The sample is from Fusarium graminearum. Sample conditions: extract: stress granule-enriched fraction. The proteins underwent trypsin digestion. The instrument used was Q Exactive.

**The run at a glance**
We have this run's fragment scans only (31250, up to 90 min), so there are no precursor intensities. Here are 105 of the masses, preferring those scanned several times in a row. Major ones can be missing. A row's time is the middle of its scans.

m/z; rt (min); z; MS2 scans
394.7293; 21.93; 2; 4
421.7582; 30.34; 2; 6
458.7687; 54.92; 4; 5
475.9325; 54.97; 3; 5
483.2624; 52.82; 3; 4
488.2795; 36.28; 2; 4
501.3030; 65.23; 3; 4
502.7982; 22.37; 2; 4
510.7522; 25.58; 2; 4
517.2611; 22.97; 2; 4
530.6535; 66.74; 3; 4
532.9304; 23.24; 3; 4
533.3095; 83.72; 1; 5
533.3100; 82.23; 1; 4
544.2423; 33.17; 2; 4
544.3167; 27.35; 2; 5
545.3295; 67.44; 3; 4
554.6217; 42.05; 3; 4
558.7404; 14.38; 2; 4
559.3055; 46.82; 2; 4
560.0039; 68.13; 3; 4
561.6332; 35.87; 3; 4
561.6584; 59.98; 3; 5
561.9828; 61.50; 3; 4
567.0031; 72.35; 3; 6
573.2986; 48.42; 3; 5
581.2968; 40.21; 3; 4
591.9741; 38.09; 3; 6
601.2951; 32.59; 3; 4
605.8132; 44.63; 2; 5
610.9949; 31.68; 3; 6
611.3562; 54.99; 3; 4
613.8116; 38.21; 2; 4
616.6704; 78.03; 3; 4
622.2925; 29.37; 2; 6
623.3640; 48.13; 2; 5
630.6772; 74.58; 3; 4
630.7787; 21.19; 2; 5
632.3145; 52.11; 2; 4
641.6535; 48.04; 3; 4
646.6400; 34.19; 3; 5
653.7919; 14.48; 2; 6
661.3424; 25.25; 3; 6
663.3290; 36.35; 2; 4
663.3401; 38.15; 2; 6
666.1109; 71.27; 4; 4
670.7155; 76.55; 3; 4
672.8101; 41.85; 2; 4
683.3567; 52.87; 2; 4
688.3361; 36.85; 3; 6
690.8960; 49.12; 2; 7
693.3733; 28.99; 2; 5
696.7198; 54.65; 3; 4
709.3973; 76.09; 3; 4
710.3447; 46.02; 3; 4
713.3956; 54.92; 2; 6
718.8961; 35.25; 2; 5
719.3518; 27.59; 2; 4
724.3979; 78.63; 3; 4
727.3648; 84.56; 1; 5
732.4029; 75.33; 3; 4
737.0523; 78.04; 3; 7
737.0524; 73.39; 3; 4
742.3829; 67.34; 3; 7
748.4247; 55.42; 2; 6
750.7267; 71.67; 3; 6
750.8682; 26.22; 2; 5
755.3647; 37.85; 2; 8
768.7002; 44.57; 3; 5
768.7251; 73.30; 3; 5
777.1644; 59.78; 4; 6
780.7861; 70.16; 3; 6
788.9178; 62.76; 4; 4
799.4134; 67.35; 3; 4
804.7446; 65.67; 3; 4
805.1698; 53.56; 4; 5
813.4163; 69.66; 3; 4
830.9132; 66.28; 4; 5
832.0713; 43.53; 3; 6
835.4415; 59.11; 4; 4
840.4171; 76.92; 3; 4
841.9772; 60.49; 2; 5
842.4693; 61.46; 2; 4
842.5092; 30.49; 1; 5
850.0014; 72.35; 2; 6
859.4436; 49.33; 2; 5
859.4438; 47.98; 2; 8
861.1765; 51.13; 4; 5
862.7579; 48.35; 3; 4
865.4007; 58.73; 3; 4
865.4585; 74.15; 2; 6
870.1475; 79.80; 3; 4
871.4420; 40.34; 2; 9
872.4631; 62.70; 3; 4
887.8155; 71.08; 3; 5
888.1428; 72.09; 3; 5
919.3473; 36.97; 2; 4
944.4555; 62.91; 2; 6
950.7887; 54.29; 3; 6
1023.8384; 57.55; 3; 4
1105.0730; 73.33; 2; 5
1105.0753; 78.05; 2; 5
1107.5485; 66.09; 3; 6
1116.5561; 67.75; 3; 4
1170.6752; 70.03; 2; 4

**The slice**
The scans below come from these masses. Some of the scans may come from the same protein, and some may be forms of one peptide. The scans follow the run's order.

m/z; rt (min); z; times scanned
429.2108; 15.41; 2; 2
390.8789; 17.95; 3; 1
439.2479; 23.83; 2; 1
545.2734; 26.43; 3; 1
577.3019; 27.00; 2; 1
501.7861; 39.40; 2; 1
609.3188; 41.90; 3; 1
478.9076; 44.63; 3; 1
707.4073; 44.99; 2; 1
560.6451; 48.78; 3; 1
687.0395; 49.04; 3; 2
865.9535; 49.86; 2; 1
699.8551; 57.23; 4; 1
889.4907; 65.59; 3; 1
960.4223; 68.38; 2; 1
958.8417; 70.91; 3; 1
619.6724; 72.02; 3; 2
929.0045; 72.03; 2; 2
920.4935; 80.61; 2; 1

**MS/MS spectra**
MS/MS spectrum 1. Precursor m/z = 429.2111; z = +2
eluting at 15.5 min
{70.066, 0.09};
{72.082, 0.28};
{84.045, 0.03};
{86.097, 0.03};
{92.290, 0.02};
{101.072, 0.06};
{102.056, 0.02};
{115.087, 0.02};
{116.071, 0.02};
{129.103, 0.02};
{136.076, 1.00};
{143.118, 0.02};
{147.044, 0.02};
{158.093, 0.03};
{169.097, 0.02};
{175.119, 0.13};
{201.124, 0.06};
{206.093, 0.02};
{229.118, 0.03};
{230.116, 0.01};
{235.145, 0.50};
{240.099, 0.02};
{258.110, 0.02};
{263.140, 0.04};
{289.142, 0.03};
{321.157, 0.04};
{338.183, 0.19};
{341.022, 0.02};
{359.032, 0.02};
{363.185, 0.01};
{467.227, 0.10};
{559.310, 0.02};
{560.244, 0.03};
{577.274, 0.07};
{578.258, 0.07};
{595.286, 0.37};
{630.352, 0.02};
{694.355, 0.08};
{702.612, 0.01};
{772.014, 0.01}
Labelled peaks: none
What it could be: unidentified

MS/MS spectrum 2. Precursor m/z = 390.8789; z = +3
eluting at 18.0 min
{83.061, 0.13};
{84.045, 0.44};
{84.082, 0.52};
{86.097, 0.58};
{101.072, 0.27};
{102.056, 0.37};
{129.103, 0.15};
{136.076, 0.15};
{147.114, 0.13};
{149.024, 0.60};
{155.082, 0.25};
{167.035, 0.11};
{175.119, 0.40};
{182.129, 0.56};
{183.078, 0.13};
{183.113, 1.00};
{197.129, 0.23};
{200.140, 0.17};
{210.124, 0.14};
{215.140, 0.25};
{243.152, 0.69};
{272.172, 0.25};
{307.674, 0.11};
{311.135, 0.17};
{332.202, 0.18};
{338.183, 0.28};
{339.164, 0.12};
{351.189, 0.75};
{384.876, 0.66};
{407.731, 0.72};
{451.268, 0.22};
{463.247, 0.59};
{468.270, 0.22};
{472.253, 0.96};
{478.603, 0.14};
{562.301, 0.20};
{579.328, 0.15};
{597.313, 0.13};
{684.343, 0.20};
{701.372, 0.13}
Labelled peaks:
y1 +R: 175.119
y2 +P: 272.172
y4²⁺ +GR: 243.152
y5²⁺ +E: 307.674
y6 +S: 701.372
y6²⁺: 351.189
y7²⁺ +L: 407.731
y8²⁺ +E: 472.253
y4-NH3: 468.270
y5-NH3: 597.313
y6-NH3: 684.343
y8-H2O²⁺: 463.247
b2-H2O: 210.124
b3-H2O: 339.164
a1: 101.072
a2: 200.140
prec-H2O³⁺: 384.876
E-H2O immonium: 84.045
L/I immonium: 86.097
E immonium: 102.056
What it could be:
- QVELSEGRPR, 99%

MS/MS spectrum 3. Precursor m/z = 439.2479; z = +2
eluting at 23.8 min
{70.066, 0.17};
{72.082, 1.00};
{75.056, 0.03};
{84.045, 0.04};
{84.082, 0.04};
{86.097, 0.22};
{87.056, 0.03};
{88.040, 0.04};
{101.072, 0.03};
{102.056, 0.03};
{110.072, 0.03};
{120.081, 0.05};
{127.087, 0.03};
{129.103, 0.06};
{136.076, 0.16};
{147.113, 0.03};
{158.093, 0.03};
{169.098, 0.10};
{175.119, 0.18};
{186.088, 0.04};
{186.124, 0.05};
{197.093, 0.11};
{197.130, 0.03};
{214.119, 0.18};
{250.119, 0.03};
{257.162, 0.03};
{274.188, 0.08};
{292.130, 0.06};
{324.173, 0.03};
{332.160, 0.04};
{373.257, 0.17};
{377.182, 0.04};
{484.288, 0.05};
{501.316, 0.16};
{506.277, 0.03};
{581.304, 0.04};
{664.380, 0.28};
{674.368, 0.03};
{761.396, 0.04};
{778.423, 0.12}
Labelled peaks:
y1 +R: 175.119
y2 +V: 274.188
y3 +V: 373.257
y4 +Q: 501.316
y5 +Y: 664.380
y6 +N: 778.423
b2 +VN: 214.119
b3 +Y: 377.182
y1-NH3: 158.093
y2-NH3: 257.162
y4-NH3: 484.288
y6-NH3: 761.396
b2-NH3: 197.093
a2: 186.124
internal YQ: 292.130
V immonium: 72.082
Q-NH3 immonium: 84.045
N immonium: 87.056
Q immonium: 101.072
Y immonium: 136.076
What it could be:
- VNYQVVR, 99%

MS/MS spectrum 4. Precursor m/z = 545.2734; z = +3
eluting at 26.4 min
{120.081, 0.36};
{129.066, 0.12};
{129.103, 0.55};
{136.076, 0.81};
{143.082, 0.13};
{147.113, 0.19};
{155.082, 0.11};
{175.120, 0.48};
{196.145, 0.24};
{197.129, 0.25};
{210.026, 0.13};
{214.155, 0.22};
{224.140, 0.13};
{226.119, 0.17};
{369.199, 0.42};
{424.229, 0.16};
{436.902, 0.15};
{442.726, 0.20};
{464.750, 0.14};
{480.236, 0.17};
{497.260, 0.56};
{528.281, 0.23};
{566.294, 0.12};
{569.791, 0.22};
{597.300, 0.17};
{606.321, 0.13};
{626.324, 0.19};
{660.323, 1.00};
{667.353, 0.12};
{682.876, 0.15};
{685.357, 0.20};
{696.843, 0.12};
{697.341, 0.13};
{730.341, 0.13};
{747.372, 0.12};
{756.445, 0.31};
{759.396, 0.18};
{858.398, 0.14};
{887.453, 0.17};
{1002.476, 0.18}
Labelled peaks:
y1 +R: 175.120
y3 +GH: 369.199
y4 +Q: 497.260
y5 +Y: 660.323
y6 +V: 759.396
y7 +Q: 887.453
y8 +D: 1002.476
y11²⁺ +FDK: 696.843
b6: 747.372
y4-NH3: 480.236
b2-H2O: 224.140
b7-NH3: 858.398
a2: 214.155
F immonium: 120.081
Y immonium: 136.076
y11²⁺ M+1: 697.341
What it could be:
- QLFDKDQVYQGHR, 99%

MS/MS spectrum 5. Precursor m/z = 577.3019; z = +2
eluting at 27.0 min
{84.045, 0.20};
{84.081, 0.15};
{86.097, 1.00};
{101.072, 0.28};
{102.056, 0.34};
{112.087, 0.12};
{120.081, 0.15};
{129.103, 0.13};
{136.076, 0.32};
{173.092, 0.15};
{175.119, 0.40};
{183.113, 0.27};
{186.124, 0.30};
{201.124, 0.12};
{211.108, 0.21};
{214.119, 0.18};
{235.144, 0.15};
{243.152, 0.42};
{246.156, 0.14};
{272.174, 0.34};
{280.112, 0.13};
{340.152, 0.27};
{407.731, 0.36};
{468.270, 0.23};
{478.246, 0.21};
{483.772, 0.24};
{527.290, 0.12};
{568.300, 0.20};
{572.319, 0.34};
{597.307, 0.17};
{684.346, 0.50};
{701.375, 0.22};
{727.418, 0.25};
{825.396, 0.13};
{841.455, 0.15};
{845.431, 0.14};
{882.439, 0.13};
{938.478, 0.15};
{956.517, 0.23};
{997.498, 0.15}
Compared with scan 2, the neutral mass is about 17.03 Da lighter. Recurring here: that scan's y1, y2, y6 and y7²⁺.
Labelled peaks:
y1 +R: 175.119
y2 +P: 272.174
y6: 701.375
y7²⁺ +L: 407.731
b2 +[Gln->pyro-Glu]-QV: 211.108
b3 +E: 340.152
b8: 882.439
y4-NH3: 468.270
y5-NH3: 597.307
y6-NH3: 684.346
a1: 84.045
a2: 183.113
prec-H2O²⁺: 568.300
internal LS: 201.124
L/I immonium: 86.097
Q immonium: 101.072
E immonium: 102.056
R-NH3 immonium: 112.087
What it could be:
- [Gln->pyro-Glu]-QVELSEGRPR, 99%

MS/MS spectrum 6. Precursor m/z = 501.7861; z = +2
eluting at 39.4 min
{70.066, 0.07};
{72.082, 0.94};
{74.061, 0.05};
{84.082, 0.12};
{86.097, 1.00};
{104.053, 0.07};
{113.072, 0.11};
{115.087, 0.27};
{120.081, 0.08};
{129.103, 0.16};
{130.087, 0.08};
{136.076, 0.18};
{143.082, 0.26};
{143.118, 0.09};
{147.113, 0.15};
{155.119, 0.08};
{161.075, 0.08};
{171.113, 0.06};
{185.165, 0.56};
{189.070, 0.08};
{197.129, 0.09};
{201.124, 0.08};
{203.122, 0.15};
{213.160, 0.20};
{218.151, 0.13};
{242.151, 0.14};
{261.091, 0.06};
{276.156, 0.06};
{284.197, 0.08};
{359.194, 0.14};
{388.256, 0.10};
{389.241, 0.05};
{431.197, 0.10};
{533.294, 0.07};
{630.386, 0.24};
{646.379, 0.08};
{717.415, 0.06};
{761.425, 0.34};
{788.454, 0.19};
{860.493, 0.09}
Labelled peaks:
y1 +K: 147.113
y2 +A: 218.151
y4 +GI: 388.256
y6 +EL: 630.386
y7 +M: 761.425
y8 +V: 860.493
b2 +AA: 143.082
b3 +V: 242.151
y1-H2O: 129.103
y1-NH3: 130.087
y2-NH3: 201.124
a2: 115.087
internal AV-CO: 143.118
internal AV: 171.113
internal ME: 261.091
internal LGI: 284.197
internal AVME: 431.197
V immonium: 72.082
K-NH3 immonium: 84.082
L/I immonium: 86.097
M immonium: 104.053
What it could be:
- AAVMELGIAK, 99%

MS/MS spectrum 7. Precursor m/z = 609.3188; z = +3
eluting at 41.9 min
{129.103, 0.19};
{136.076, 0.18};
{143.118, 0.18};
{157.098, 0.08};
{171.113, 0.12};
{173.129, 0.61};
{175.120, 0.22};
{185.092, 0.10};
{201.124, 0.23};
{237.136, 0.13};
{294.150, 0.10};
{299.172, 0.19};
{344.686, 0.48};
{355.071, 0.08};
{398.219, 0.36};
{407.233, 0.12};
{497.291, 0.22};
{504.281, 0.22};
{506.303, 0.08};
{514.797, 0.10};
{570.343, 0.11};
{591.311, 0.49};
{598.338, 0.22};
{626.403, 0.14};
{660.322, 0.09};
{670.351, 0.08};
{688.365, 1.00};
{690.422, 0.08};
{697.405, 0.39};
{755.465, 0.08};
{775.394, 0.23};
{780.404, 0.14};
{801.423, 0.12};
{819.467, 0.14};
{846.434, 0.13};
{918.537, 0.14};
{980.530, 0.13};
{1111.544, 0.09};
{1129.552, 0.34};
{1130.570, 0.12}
Labelled peaks:
y1 +R: 175.120
y4 +SIE: 504.281
y5 +S: 591.311
y6 +P: 688.365
y6²⁺: 344.686
y7 +S: 775.394
y8 +A: 846.434
y11 +PAD: 1129.552
b2 +TV: 201.124
b5 +FLH: 598.338
b6 +V: 697.405
b9 +PAD: 980.530
y6-H2O: 670.351
y11-H2O: 1111.544
a2: 173.129
a5: 570.343
internal SP-CO: 157.098
internal SP: 185.092
internal HV: 237.136
internal FLH: 398.219
internal VFLH: 497.291
What it could be:
- TVFLHVPADASPSSIER, 99%

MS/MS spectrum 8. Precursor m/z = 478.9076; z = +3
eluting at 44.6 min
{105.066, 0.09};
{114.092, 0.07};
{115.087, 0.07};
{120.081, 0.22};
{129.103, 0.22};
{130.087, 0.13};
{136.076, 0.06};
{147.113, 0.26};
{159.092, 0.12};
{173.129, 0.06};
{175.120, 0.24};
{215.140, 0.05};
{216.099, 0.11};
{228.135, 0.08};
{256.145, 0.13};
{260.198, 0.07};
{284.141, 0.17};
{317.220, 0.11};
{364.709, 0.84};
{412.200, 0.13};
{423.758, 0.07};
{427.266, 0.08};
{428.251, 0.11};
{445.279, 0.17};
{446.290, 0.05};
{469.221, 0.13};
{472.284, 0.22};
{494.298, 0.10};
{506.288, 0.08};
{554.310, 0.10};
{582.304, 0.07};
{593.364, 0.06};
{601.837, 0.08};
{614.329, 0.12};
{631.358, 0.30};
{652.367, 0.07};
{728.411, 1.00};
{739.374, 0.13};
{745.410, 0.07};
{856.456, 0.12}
Labelled peaks:
y1 +K: 147.113
b7: 728.411
b8 +Q: 856.456
y1-H2O: 129.103
y1-NH3: 130.087
F immonium: 120.081
W immonium: 159.092
What it could be:
- IAPFAVEQWMDK, 45%

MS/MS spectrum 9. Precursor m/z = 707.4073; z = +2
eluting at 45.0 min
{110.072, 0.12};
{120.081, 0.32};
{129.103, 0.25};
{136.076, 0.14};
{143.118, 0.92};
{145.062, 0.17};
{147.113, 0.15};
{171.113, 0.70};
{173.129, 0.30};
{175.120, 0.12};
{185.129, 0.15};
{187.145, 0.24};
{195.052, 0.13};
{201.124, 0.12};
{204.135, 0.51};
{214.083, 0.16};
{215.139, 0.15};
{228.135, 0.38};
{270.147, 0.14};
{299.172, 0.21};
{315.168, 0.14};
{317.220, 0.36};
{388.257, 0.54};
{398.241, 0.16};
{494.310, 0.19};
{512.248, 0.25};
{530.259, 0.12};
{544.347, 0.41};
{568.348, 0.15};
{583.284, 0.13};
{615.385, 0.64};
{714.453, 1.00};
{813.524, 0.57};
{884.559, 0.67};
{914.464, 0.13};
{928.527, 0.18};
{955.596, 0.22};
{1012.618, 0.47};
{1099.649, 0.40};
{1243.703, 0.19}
Labelled peaks:
y1 +K: 147.113
y2 +G: 204.135
y3 +L: 317.220
y4 +A: 388.257
y6 +GV: 544.347
y7 +A: 615.385
y8 +V: 714.453
y9 +V: 813.524
y10 +A: 884.559
y11 +A: 955.596
y12 +G: 1012.618
y13 +S: 1099.649
y15 +GS: 1243.703
b2 +GL: 171.113
b3 +G: 228.135
b4 +S: 315.168
b7 +SGA: 530.259
y1-H2O: 129.103
b7-H2O: 512.248
b8-H2O: 583.284
a2: 143.118
internal GS: 145.062
internal AL: 185.129
internal GAAV: 299.172
What it could be:
- GLGSSGAAVVAGVALGK, 99%

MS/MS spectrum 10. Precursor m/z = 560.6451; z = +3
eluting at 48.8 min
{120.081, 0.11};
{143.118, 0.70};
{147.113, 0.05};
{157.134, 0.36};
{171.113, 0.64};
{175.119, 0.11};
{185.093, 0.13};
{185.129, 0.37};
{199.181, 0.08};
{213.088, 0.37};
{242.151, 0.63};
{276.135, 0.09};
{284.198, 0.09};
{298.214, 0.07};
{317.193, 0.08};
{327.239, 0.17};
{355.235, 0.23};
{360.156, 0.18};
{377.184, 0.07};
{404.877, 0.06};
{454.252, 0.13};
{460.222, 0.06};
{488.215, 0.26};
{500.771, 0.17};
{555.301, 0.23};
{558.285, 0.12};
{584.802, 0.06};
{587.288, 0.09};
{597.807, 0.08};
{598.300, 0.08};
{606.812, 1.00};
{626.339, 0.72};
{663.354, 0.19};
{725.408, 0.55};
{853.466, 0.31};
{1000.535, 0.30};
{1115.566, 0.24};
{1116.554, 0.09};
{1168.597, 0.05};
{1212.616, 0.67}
Labelled peaks:
y1 +R: 175.119
y3 +AA: 317.193
y4 +H: 454.252
y5 +T: 555.301
y6 +A: 626.339
y7 +V: 725.408
y8 +Q: 853.466
y9 +F: 1000.535
y9²⁺: 500.771
y10 +D: 1115.566
y10²⁺: 558.285
y11 +P: 1212.616
y11²⁺: 606.812
y12²⁺ +I: 663.354
b2 +AV: 171.113
b3 +A: 242.151
b4 +I: 355.235
y11-H2O²⁺: 597.807
y11-NH3²⁺: 598.300
a2: 143.118
a4: 327.239
internal AI-CO: 157.134
internal PD-CO: 185.093
internal AI: 185.129
internal PD: 213.088
internal FQ: 276.135
internal VAI: 284.198
internal AII: 298.214
internal PDF: 360.156
internal PDFQ: 488.215
internal PDFQV: 587.288
F immonium: 120.081
What it could be:
- AVAIIPDFQVATHAAR, 99%

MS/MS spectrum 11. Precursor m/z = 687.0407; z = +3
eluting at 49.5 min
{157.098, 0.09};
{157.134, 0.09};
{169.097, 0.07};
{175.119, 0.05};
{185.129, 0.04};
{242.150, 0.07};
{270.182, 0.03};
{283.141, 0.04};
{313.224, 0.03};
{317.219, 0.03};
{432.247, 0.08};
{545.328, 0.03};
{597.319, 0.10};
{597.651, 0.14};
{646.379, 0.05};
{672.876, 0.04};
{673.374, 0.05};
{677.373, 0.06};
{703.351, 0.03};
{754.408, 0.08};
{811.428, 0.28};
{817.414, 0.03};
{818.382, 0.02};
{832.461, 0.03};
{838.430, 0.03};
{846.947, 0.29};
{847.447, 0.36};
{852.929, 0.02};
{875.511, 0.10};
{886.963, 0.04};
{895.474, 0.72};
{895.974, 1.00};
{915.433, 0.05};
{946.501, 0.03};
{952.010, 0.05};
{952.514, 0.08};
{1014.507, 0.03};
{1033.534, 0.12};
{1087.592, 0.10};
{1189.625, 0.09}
Labelled peaks:
y1 +R: 175.119
y5: 677.373
y7 +VV: 875.511
y9 +PD: 1087.592
y11²⁺ +TR: 672.876
y12²⁺ +Y: 754.408
y13²⁺ +N: 811.428
y14²⁺ +A: 846.947
y15²⁺ +P: 895.474
y15³⁺: 597.319
y16²⁺ +L: 952.010
b2 +GV: 157.098
b3 +L: 270.182
y14-NH3²⁺: 838.430
y15-NH3²⁺: 886.963
internal PA: 169.097
internal LQ: 242.150
internal PAN: 283.141
internal PANYTR: 703.351
y15³⁺ M+1: 597.651
y11²⁺ M+1: 673.374
y14²⁺ M+1: 847.447
y15²⁺ M+1: 895.974
y16²⁺ M+1: 952.514
What it could be:
- GVLPANYTRPDVVFNLQR, 99%

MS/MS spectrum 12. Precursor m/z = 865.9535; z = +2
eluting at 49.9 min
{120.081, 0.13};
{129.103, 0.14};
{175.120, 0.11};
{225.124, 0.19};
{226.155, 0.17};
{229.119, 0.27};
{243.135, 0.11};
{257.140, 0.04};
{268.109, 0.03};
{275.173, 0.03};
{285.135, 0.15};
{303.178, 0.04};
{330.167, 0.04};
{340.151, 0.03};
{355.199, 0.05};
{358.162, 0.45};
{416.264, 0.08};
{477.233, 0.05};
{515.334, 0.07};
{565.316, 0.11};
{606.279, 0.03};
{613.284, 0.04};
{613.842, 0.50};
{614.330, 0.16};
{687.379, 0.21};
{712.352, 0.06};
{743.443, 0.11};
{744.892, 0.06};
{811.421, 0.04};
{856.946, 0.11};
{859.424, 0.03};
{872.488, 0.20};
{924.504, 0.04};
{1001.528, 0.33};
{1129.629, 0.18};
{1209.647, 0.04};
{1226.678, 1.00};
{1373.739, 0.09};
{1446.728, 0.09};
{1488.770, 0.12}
Labelled peaks:
y1 +R: 175.120
y2 +Q: 303.178
y3 +L: 416.264
y4 +V: 515.334
y6 +EV: 743.443
y7 +E: 872.488
y8 +E: 1001.528
y9 +K: 1129.629
y9²⁺: 565.316
y10 +P: 1226.678
y10²⁺: 613.842
y11 +F: 1373.739
y11²⁺: 687.379
y12 +D: 1488.770
y12²⁺: 744.892
b2 +[Acetyl]-SI: 243.135
b3 +D: 358.162
b7: 859.424
y10-NH3: 1209.647
b2-H2O: 225.124
b3-H2O: 340.151
a3: 330.167
prec-H2O²⁺: 856.946
internal PK: 226.155
internal ID: 229.119
internal PKE: 355.199
internal PKEEE: 613.284
internal PKEEEV: 712.352
F immonium: 120.081
What it could be:
- [Acetyl]-SIDFPKEEEVVLQR, 99%

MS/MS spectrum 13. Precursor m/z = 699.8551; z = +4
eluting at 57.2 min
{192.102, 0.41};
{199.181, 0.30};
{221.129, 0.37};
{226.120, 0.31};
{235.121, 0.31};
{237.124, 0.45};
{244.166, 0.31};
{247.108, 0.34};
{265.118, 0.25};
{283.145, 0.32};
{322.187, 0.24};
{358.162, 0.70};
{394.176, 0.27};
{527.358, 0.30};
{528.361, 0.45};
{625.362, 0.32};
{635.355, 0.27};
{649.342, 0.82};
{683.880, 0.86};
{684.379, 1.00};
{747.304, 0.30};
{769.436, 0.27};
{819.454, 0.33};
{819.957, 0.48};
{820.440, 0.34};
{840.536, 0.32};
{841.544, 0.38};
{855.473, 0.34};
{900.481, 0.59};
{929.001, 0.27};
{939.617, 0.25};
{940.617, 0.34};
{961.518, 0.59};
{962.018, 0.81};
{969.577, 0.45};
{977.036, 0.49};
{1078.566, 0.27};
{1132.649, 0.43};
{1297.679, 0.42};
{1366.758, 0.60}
Labelled peaks:
y9: 969.577
y10 +Y: 1132.649
y11²⁺ +H: 635.355
y12 +P: 1366.758
y12²⁺: 683.880
y15²⁺ +TGL: 819.454
y18²⁺ +PFA: 977.036
b2 +YT: 265.118
b6: 747.304
b2-H2O: 247.108
b3-H2O: 394.176
a2: 237.124
y12²⁺ M+1: 684.379
y15²⁺ M+1: 819.957
What it could be:
- YTFYDGPPFATGLPHYGHLLTSTIK, 90%

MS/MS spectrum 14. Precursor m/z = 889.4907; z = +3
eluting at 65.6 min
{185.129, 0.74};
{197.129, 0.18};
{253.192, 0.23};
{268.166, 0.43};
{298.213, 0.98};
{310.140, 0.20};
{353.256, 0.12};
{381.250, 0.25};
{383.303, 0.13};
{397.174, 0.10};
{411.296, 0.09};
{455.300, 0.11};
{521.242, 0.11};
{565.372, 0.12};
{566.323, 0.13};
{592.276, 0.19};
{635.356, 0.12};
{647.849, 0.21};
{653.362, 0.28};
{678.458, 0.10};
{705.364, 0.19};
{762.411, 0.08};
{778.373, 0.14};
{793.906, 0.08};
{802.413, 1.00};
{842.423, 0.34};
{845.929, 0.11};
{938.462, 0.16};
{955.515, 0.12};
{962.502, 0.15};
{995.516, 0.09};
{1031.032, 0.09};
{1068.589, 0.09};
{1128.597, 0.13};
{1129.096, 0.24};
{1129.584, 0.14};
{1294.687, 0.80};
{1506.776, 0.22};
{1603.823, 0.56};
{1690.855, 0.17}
Labelled peaks:
y4: 521.242
y5 +A: 592.276
y6 +L: 705.364
y7 +H: 842.423
y8 +I: 955.515
y9 +L: 1068.589
y11 +PE: 1294.687
y11²⁺: 647.849
y13 +PD: 1506.776
y14 +P: 1603.823
y14²⁺: 802.413
y15 +S: 1690.855
y15²⁺: 845.929
y17²⁺ +GQ: 938.462
y21²⁺: 1128.597
b2 +IA: 185.129
b3 +L: 298.213
b4 +L: 411.296
b7 +PVA: 678.458
y14-NH3²⁺: 793.906
a4: 383.303
internal PV: 197.129
internal PVA: 268.166
internal PPD: 310.140
internal LPVA: 381.250
internal SPPD: 397.174
y21²⁺ M+1: 1129.096
What it could be:
- IALLPVALGQSPPDPELIHLAMQDK, 99%

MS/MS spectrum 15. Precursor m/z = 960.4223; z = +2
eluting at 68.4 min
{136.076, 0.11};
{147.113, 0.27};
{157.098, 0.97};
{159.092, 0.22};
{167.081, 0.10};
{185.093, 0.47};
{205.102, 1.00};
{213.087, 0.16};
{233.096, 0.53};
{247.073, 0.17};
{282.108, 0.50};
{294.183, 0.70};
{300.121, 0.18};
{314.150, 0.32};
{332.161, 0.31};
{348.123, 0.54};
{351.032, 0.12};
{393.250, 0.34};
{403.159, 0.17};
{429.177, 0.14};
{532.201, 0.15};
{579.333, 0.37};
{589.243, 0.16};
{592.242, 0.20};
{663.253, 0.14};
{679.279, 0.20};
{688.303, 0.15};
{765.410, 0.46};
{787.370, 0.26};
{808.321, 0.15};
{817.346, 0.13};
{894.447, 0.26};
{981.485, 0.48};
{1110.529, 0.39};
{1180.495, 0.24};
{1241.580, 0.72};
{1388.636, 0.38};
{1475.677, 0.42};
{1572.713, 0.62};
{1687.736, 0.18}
Labelled peaks:
y1 +K: 147.113
y2 +F: 294.183
y3 +V: 393.250
y4 +W: 579.333
y5 +W: 765.410
y6 +E: 894.447
y7 +S: 981.485
y8 +E: 1110.529
y9 +M: 1241.580
y10 +F: 1388.636
y11 +S: 1475.677
y12 +P: 1572.713
y13 +D: 1687.736
b2 +TM: 233.096
b3 +D: 348.123
b5 +PS: 532.201
b6 +F: 679.279
a2: 205.102
internal PS-CO: 157.098
internal PS-H2O: 167.081
internal PS: 185.093
internal DP: 213.087
internal MD: 247.073
internal DPS-H2O: 282.108
internal DPS: 300.121
internal PSF-H2O: 314.150
internal PSF: 332.161
internal SEW: 403.159
internal SEWW: 589.243
internal PSFME: 592.242
W immonium: 159.092
What it could be:
- TMDPSFMESEWWVFK, 99%

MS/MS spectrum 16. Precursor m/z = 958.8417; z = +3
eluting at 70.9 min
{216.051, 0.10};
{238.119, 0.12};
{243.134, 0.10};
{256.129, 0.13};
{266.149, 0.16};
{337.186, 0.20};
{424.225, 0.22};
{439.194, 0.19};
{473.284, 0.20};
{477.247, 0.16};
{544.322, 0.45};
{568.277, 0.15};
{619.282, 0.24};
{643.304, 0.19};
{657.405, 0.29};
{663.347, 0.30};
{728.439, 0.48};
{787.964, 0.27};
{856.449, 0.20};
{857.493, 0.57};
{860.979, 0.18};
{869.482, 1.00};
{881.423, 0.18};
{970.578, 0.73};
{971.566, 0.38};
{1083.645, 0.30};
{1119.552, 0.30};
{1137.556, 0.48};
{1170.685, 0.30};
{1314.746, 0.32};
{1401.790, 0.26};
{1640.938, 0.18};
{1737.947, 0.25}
Labelled peaks:
y4: 473.284
y5 +A: 544.322
y6 +L: 657.405
y7 +A: 728.439
y8 +E: 857.493
y9 +L: 970.578
y10 +I: 1083.645
y11 +S: 1170.685
y13 +GS: 1314.746
y14 +S: 1401.790
y18: 1737.947
y18²⁺: 869.482
b8: 643.304
b14: 1137.556
y18-NH3²⁺: 860.979
b14-H2O: 1119.552
internal APS-H2O: 238.119
internal LE: 243.134
internal APS: 256.129
internal PAP: 266.149
internal PAAP: 337.186
What it could be:
- GSASATPAPSAPAAPPAASGSSILEALANIAR, 90%

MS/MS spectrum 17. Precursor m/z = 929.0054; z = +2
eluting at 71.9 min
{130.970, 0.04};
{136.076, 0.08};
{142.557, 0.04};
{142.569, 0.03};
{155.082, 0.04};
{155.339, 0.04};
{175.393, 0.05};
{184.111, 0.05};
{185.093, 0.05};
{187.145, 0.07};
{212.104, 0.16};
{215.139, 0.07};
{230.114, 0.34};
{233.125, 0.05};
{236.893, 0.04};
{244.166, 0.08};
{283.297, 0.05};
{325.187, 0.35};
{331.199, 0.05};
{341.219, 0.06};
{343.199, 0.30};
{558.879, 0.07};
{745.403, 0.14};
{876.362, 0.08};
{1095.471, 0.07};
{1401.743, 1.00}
Labelled peaks:
y2 +PK: 244.166
y3 +S: 331.199
y13: 1401.743
b2 +QT: 230.114
b3 +L: 343.199
b2-H2O: 212.104
b3-H2O: 325.187
internal PG: 155.082
internal SP: 185.093
internal TL-CO: 187.145
internal TL: 215.139
What it could be:
- QTLIPGLTEIVETMSPK, 90%

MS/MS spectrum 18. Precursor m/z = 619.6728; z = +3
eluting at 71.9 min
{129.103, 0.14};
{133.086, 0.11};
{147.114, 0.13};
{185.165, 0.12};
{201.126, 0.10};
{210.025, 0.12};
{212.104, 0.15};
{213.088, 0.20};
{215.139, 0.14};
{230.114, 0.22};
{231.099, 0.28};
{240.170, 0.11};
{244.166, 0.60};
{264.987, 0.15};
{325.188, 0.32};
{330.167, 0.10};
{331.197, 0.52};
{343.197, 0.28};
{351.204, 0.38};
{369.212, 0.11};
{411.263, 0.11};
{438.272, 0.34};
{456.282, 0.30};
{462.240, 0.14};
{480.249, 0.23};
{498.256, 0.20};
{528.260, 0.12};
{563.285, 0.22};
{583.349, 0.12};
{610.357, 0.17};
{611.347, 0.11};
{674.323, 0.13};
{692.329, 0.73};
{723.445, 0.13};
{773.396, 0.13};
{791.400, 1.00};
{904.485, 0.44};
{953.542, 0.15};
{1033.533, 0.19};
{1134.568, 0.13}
Same neutral mass as scan 17, in a different charge state and at about the same time. Recurring here: scan 17's b2, b3, y2 and y3.
Labelled peaks:
y1 +K: 147.114
y2 +P: 244.166
y3 +S: 331.197
y4 +M: 462.240
y5 +T: 563.285
y6 +E: 692.329
y7 +V: 791.400
y8 +I: 904.485
y9 +E: 1033.533
y10 +T: 1134.568
b2 +QT: 230.114
b3 +L: 343.197
b4 +I: 456.282
b6 +PG: 610.357
b7 +L: 723.445
b9 +TE: 953.542
y1-H2O: 129.103
y6-H2O: 674.323
y7-H2O: 773.396
b2-H2O: 212.104
b2-NH3: 213.088
b3-H2O: 325.188
b4-H2O: 438.272
internal TL: 215.139
internal TE: 231.099
internal VET: 330.167
internal PGLT: 369.212
internal PGLTE: 498.256
What it could be:
- QTLIPGLTEIVETMSPK, 99%

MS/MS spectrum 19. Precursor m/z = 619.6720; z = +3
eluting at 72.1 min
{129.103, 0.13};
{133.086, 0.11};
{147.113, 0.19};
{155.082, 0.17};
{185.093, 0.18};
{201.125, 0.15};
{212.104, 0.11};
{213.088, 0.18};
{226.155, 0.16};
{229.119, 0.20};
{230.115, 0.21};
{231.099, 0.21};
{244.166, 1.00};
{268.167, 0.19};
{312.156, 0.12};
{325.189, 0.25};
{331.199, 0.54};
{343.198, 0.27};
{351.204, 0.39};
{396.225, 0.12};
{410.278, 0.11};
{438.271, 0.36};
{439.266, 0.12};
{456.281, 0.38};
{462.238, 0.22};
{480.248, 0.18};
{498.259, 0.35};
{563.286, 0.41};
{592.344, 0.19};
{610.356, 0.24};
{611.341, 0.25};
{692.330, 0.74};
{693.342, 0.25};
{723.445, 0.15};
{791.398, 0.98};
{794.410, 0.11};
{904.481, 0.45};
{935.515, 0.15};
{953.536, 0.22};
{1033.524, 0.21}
Same neutral mass as scan 17, in a different charge state and at about the same time. Recurring here: that scan's b2, b3, y2 and y3.
Labelled peaks:
y1 +K: 147.113
y2 +P: 244.166
y3 +S: 331.199
y4 +M: 462.238
y5 +T: 563.286
y6 +E: 692.330
y7 +V: 791.398
y8 +I: 904.481
y9 +E: 1033.524
b2 +QT: 230.115
b3 +L: 343.198
b4 +I: 456.281
b6 +PG: 610.356
b7 +L: 723.445
b9 +TE: 953.536
y1-H2O: 129.103
y2-H2O: 226.155
b2-H2O: 212.104
b2-NH3: 213.088
b3-H2O: 325.189
b4-H2O: 438.271
b6-H2O: 592.344
b9-H2O: 935.515
internal PG: 155.082
internal SP: 185.093
internal VE-CO: 201.125
internal VE: 229.119
internal TE: 231.099
internal IPG: 268.167
internal PGLTE: 498.259
internal PGLTEI: 611.341
What it could be:
- QTLIPGLTEIVETMSPK, 99%

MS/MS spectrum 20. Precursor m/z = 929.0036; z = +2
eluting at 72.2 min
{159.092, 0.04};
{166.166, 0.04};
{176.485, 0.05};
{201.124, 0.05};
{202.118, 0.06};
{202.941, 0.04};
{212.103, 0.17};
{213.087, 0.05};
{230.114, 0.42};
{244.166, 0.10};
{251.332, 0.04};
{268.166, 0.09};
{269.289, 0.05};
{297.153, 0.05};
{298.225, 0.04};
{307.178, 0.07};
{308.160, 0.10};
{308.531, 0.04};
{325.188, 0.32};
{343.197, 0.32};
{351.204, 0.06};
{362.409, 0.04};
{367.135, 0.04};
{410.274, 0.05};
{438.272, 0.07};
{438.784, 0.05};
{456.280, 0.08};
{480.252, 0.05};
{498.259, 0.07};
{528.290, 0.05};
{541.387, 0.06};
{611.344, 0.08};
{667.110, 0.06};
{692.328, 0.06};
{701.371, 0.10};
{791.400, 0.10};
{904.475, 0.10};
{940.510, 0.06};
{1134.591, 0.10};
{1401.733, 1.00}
The same neutral mass as scan 19, at another charge and at about the same time. Shared peaks include that scan's b2, b3, b4, y2, y6, y7 and y8.
Labelled peaks:
y2 +PK: 244.166
y6: 692.328
y7 +V: 791.400
y8 +I: 904.475
y10 +TE: 1134.591
y13 +PGL: 1401.733
y13²⁺: 701.371
b2 +QT: 230.114
b3 +L: 343.197
b4 +I: 456.280
b2-H2O: 212.103
b2-NH3: 213.087
b3-H2O: 325.188
b4-H2O: 438.272
a2: 202.118
internal IPG: 268.166
internal PGLTE: 498.259
internal PGLTEI: 611.344
What it could be:
- QTLIPGLTEIVETMSPK, 99%

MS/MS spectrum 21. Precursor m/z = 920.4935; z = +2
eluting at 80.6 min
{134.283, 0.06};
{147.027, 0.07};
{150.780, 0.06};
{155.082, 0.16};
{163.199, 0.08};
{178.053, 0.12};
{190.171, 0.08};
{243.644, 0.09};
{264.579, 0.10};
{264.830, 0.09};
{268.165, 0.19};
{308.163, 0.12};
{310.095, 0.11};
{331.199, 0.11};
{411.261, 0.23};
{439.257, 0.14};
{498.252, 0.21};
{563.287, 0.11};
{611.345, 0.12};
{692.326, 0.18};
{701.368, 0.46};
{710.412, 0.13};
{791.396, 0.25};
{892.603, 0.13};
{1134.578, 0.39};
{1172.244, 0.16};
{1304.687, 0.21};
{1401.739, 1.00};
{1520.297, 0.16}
Relative to scan 20, this peptide measures about 17.02 Da lighter. Shared peaks include scan 20's y6, y7, y10, y13 and y13²⁺. Moved by the same mass: scan 20's b4 to 439.257.
Labelled peaks:
y3 +SPK: 331.199
y5 +TM: 563.287
y6 +E: 692.326
y7 +V: 791.396
y10 +TEI: 1134.578
y12 +GL: 1304.687
y13 +P: 1401.739
y13²⁺: 701.368
b4: 439.257
b3-H2O: 308.163
a4: 411.261
internal PG: 155.082
internal IPG: 268.165
internal PGLTEI: 611.345
What it could be:
- [Gln->pyro-Glu]-QTLIPGLTEIVETMSPK, 90%

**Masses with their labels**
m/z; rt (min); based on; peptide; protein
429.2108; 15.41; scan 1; unknown; -
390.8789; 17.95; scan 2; QVELSEGRPR; Isoleucine--tRNA ligase, cytoplasmic (A0A2H3H1S6)
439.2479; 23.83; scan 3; VNYQVVR; Uncharacterized protein (A0A4E9EE70)
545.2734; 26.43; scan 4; QLFDKDQVYQGHR; Isoleucine--tRNA ligase, cytoplasmic (A0A2H3H1S6)
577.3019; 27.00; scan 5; [Gln->pyro-Glu]-QVELSEGRPR; Isoleucine--tRNA ligase, cytoplasmic (A0A2H3H1S6)
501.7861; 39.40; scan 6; AAVMELGIAK; Isoleucine--tRNA ligase, cytoplasmic (A0A2H3H1S6)
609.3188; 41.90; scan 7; TVFLHVPADASPSSIER; Uncharacterized protein (A0A4E9EE70)
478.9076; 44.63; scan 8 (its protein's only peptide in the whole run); IAPFAVEQWMDK (only a guess); Aminotransferase class I/classII large domain-containing protein (A0A2H3FUC8), if the peptide is right (rests on one peptide)
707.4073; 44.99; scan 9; GLGSSGAAVVAGVALGK; Homoserine kinase (A0A2H3FFC8)
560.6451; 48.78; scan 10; AVAIIPDFQVATHAAR; Homoserine kinase (A0A2H3FFC8)
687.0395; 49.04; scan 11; GVLPANYTRPDVVFNLQR; Homoserine kinase (A0A2H3FFC8)
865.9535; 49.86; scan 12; [Acetyl]-SIDFPKEEEVVLQR; Isoleucine--tRNA ligase, cytoplasmic (A0A2H3H1S6)
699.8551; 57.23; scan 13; YTFYDGPPFATGLPHYGHLLTSTIK; Isoleucine--tRNA ligase, cytoplasmic (A0A2H3H1S6)
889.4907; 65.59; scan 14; IALLPVALGQSPPDPELIHLAMQDK; Homoserine kinase (A0A2H3FFC8)
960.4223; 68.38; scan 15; TMDPSFMESEWWVFK; Isoleucine--tRNA ligase, cytoplasmic (A0A2H3H1S6)
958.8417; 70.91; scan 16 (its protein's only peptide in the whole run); GSASATPAPSAPAAPPAASGSSILEALANIAR; Rpb7-binding protein seb1 (A0A2H3G4Q0) (rests on one peptide)
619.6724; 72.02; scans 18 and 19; QTLIPGLTEIVETMSPK; Homoserine kinase (A0A2H3FFC8)
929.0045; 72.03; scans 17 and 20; QTLIPGLTEIVETMSPK; Homoserine kinase (A0A2H3FFC8)
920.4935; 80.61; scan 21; [Gln->pyro-Glu]-QTLIPGLTEIVETMSPK; Homoserine kinase (A0A2H3FFC8)

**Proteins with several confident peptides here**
- Scans 2, 4, 5, 6, 12, 13 and 15: 6 peptides of Isoleucine--tRNA ligase, cytoplasmic (FUG_LOCUS296878, A0A2H3H1S6, Gibberella zeae). These scans cover residues 2-15, 25-59, 100-109 and 144-171 of its 1071 residues.
- Scans 3 and 7: 2 peptides of Uncharacterized protein (FUG_LOCUS425985, A0A4E9EE70, Gibberella zeae). These scans cover residues 72-78 and 201-217 of its 303 residues.
- Scans 9, 10, 11, 14, 17, 18, 19, 20 and 21: 5 peptides of Homoserine kinase (FUG_LOCUS35087, A0A2H3FFC8, Gibberella zeae). These scans cover residues 103-119, 212-270 and 277-293 of its 356 residues.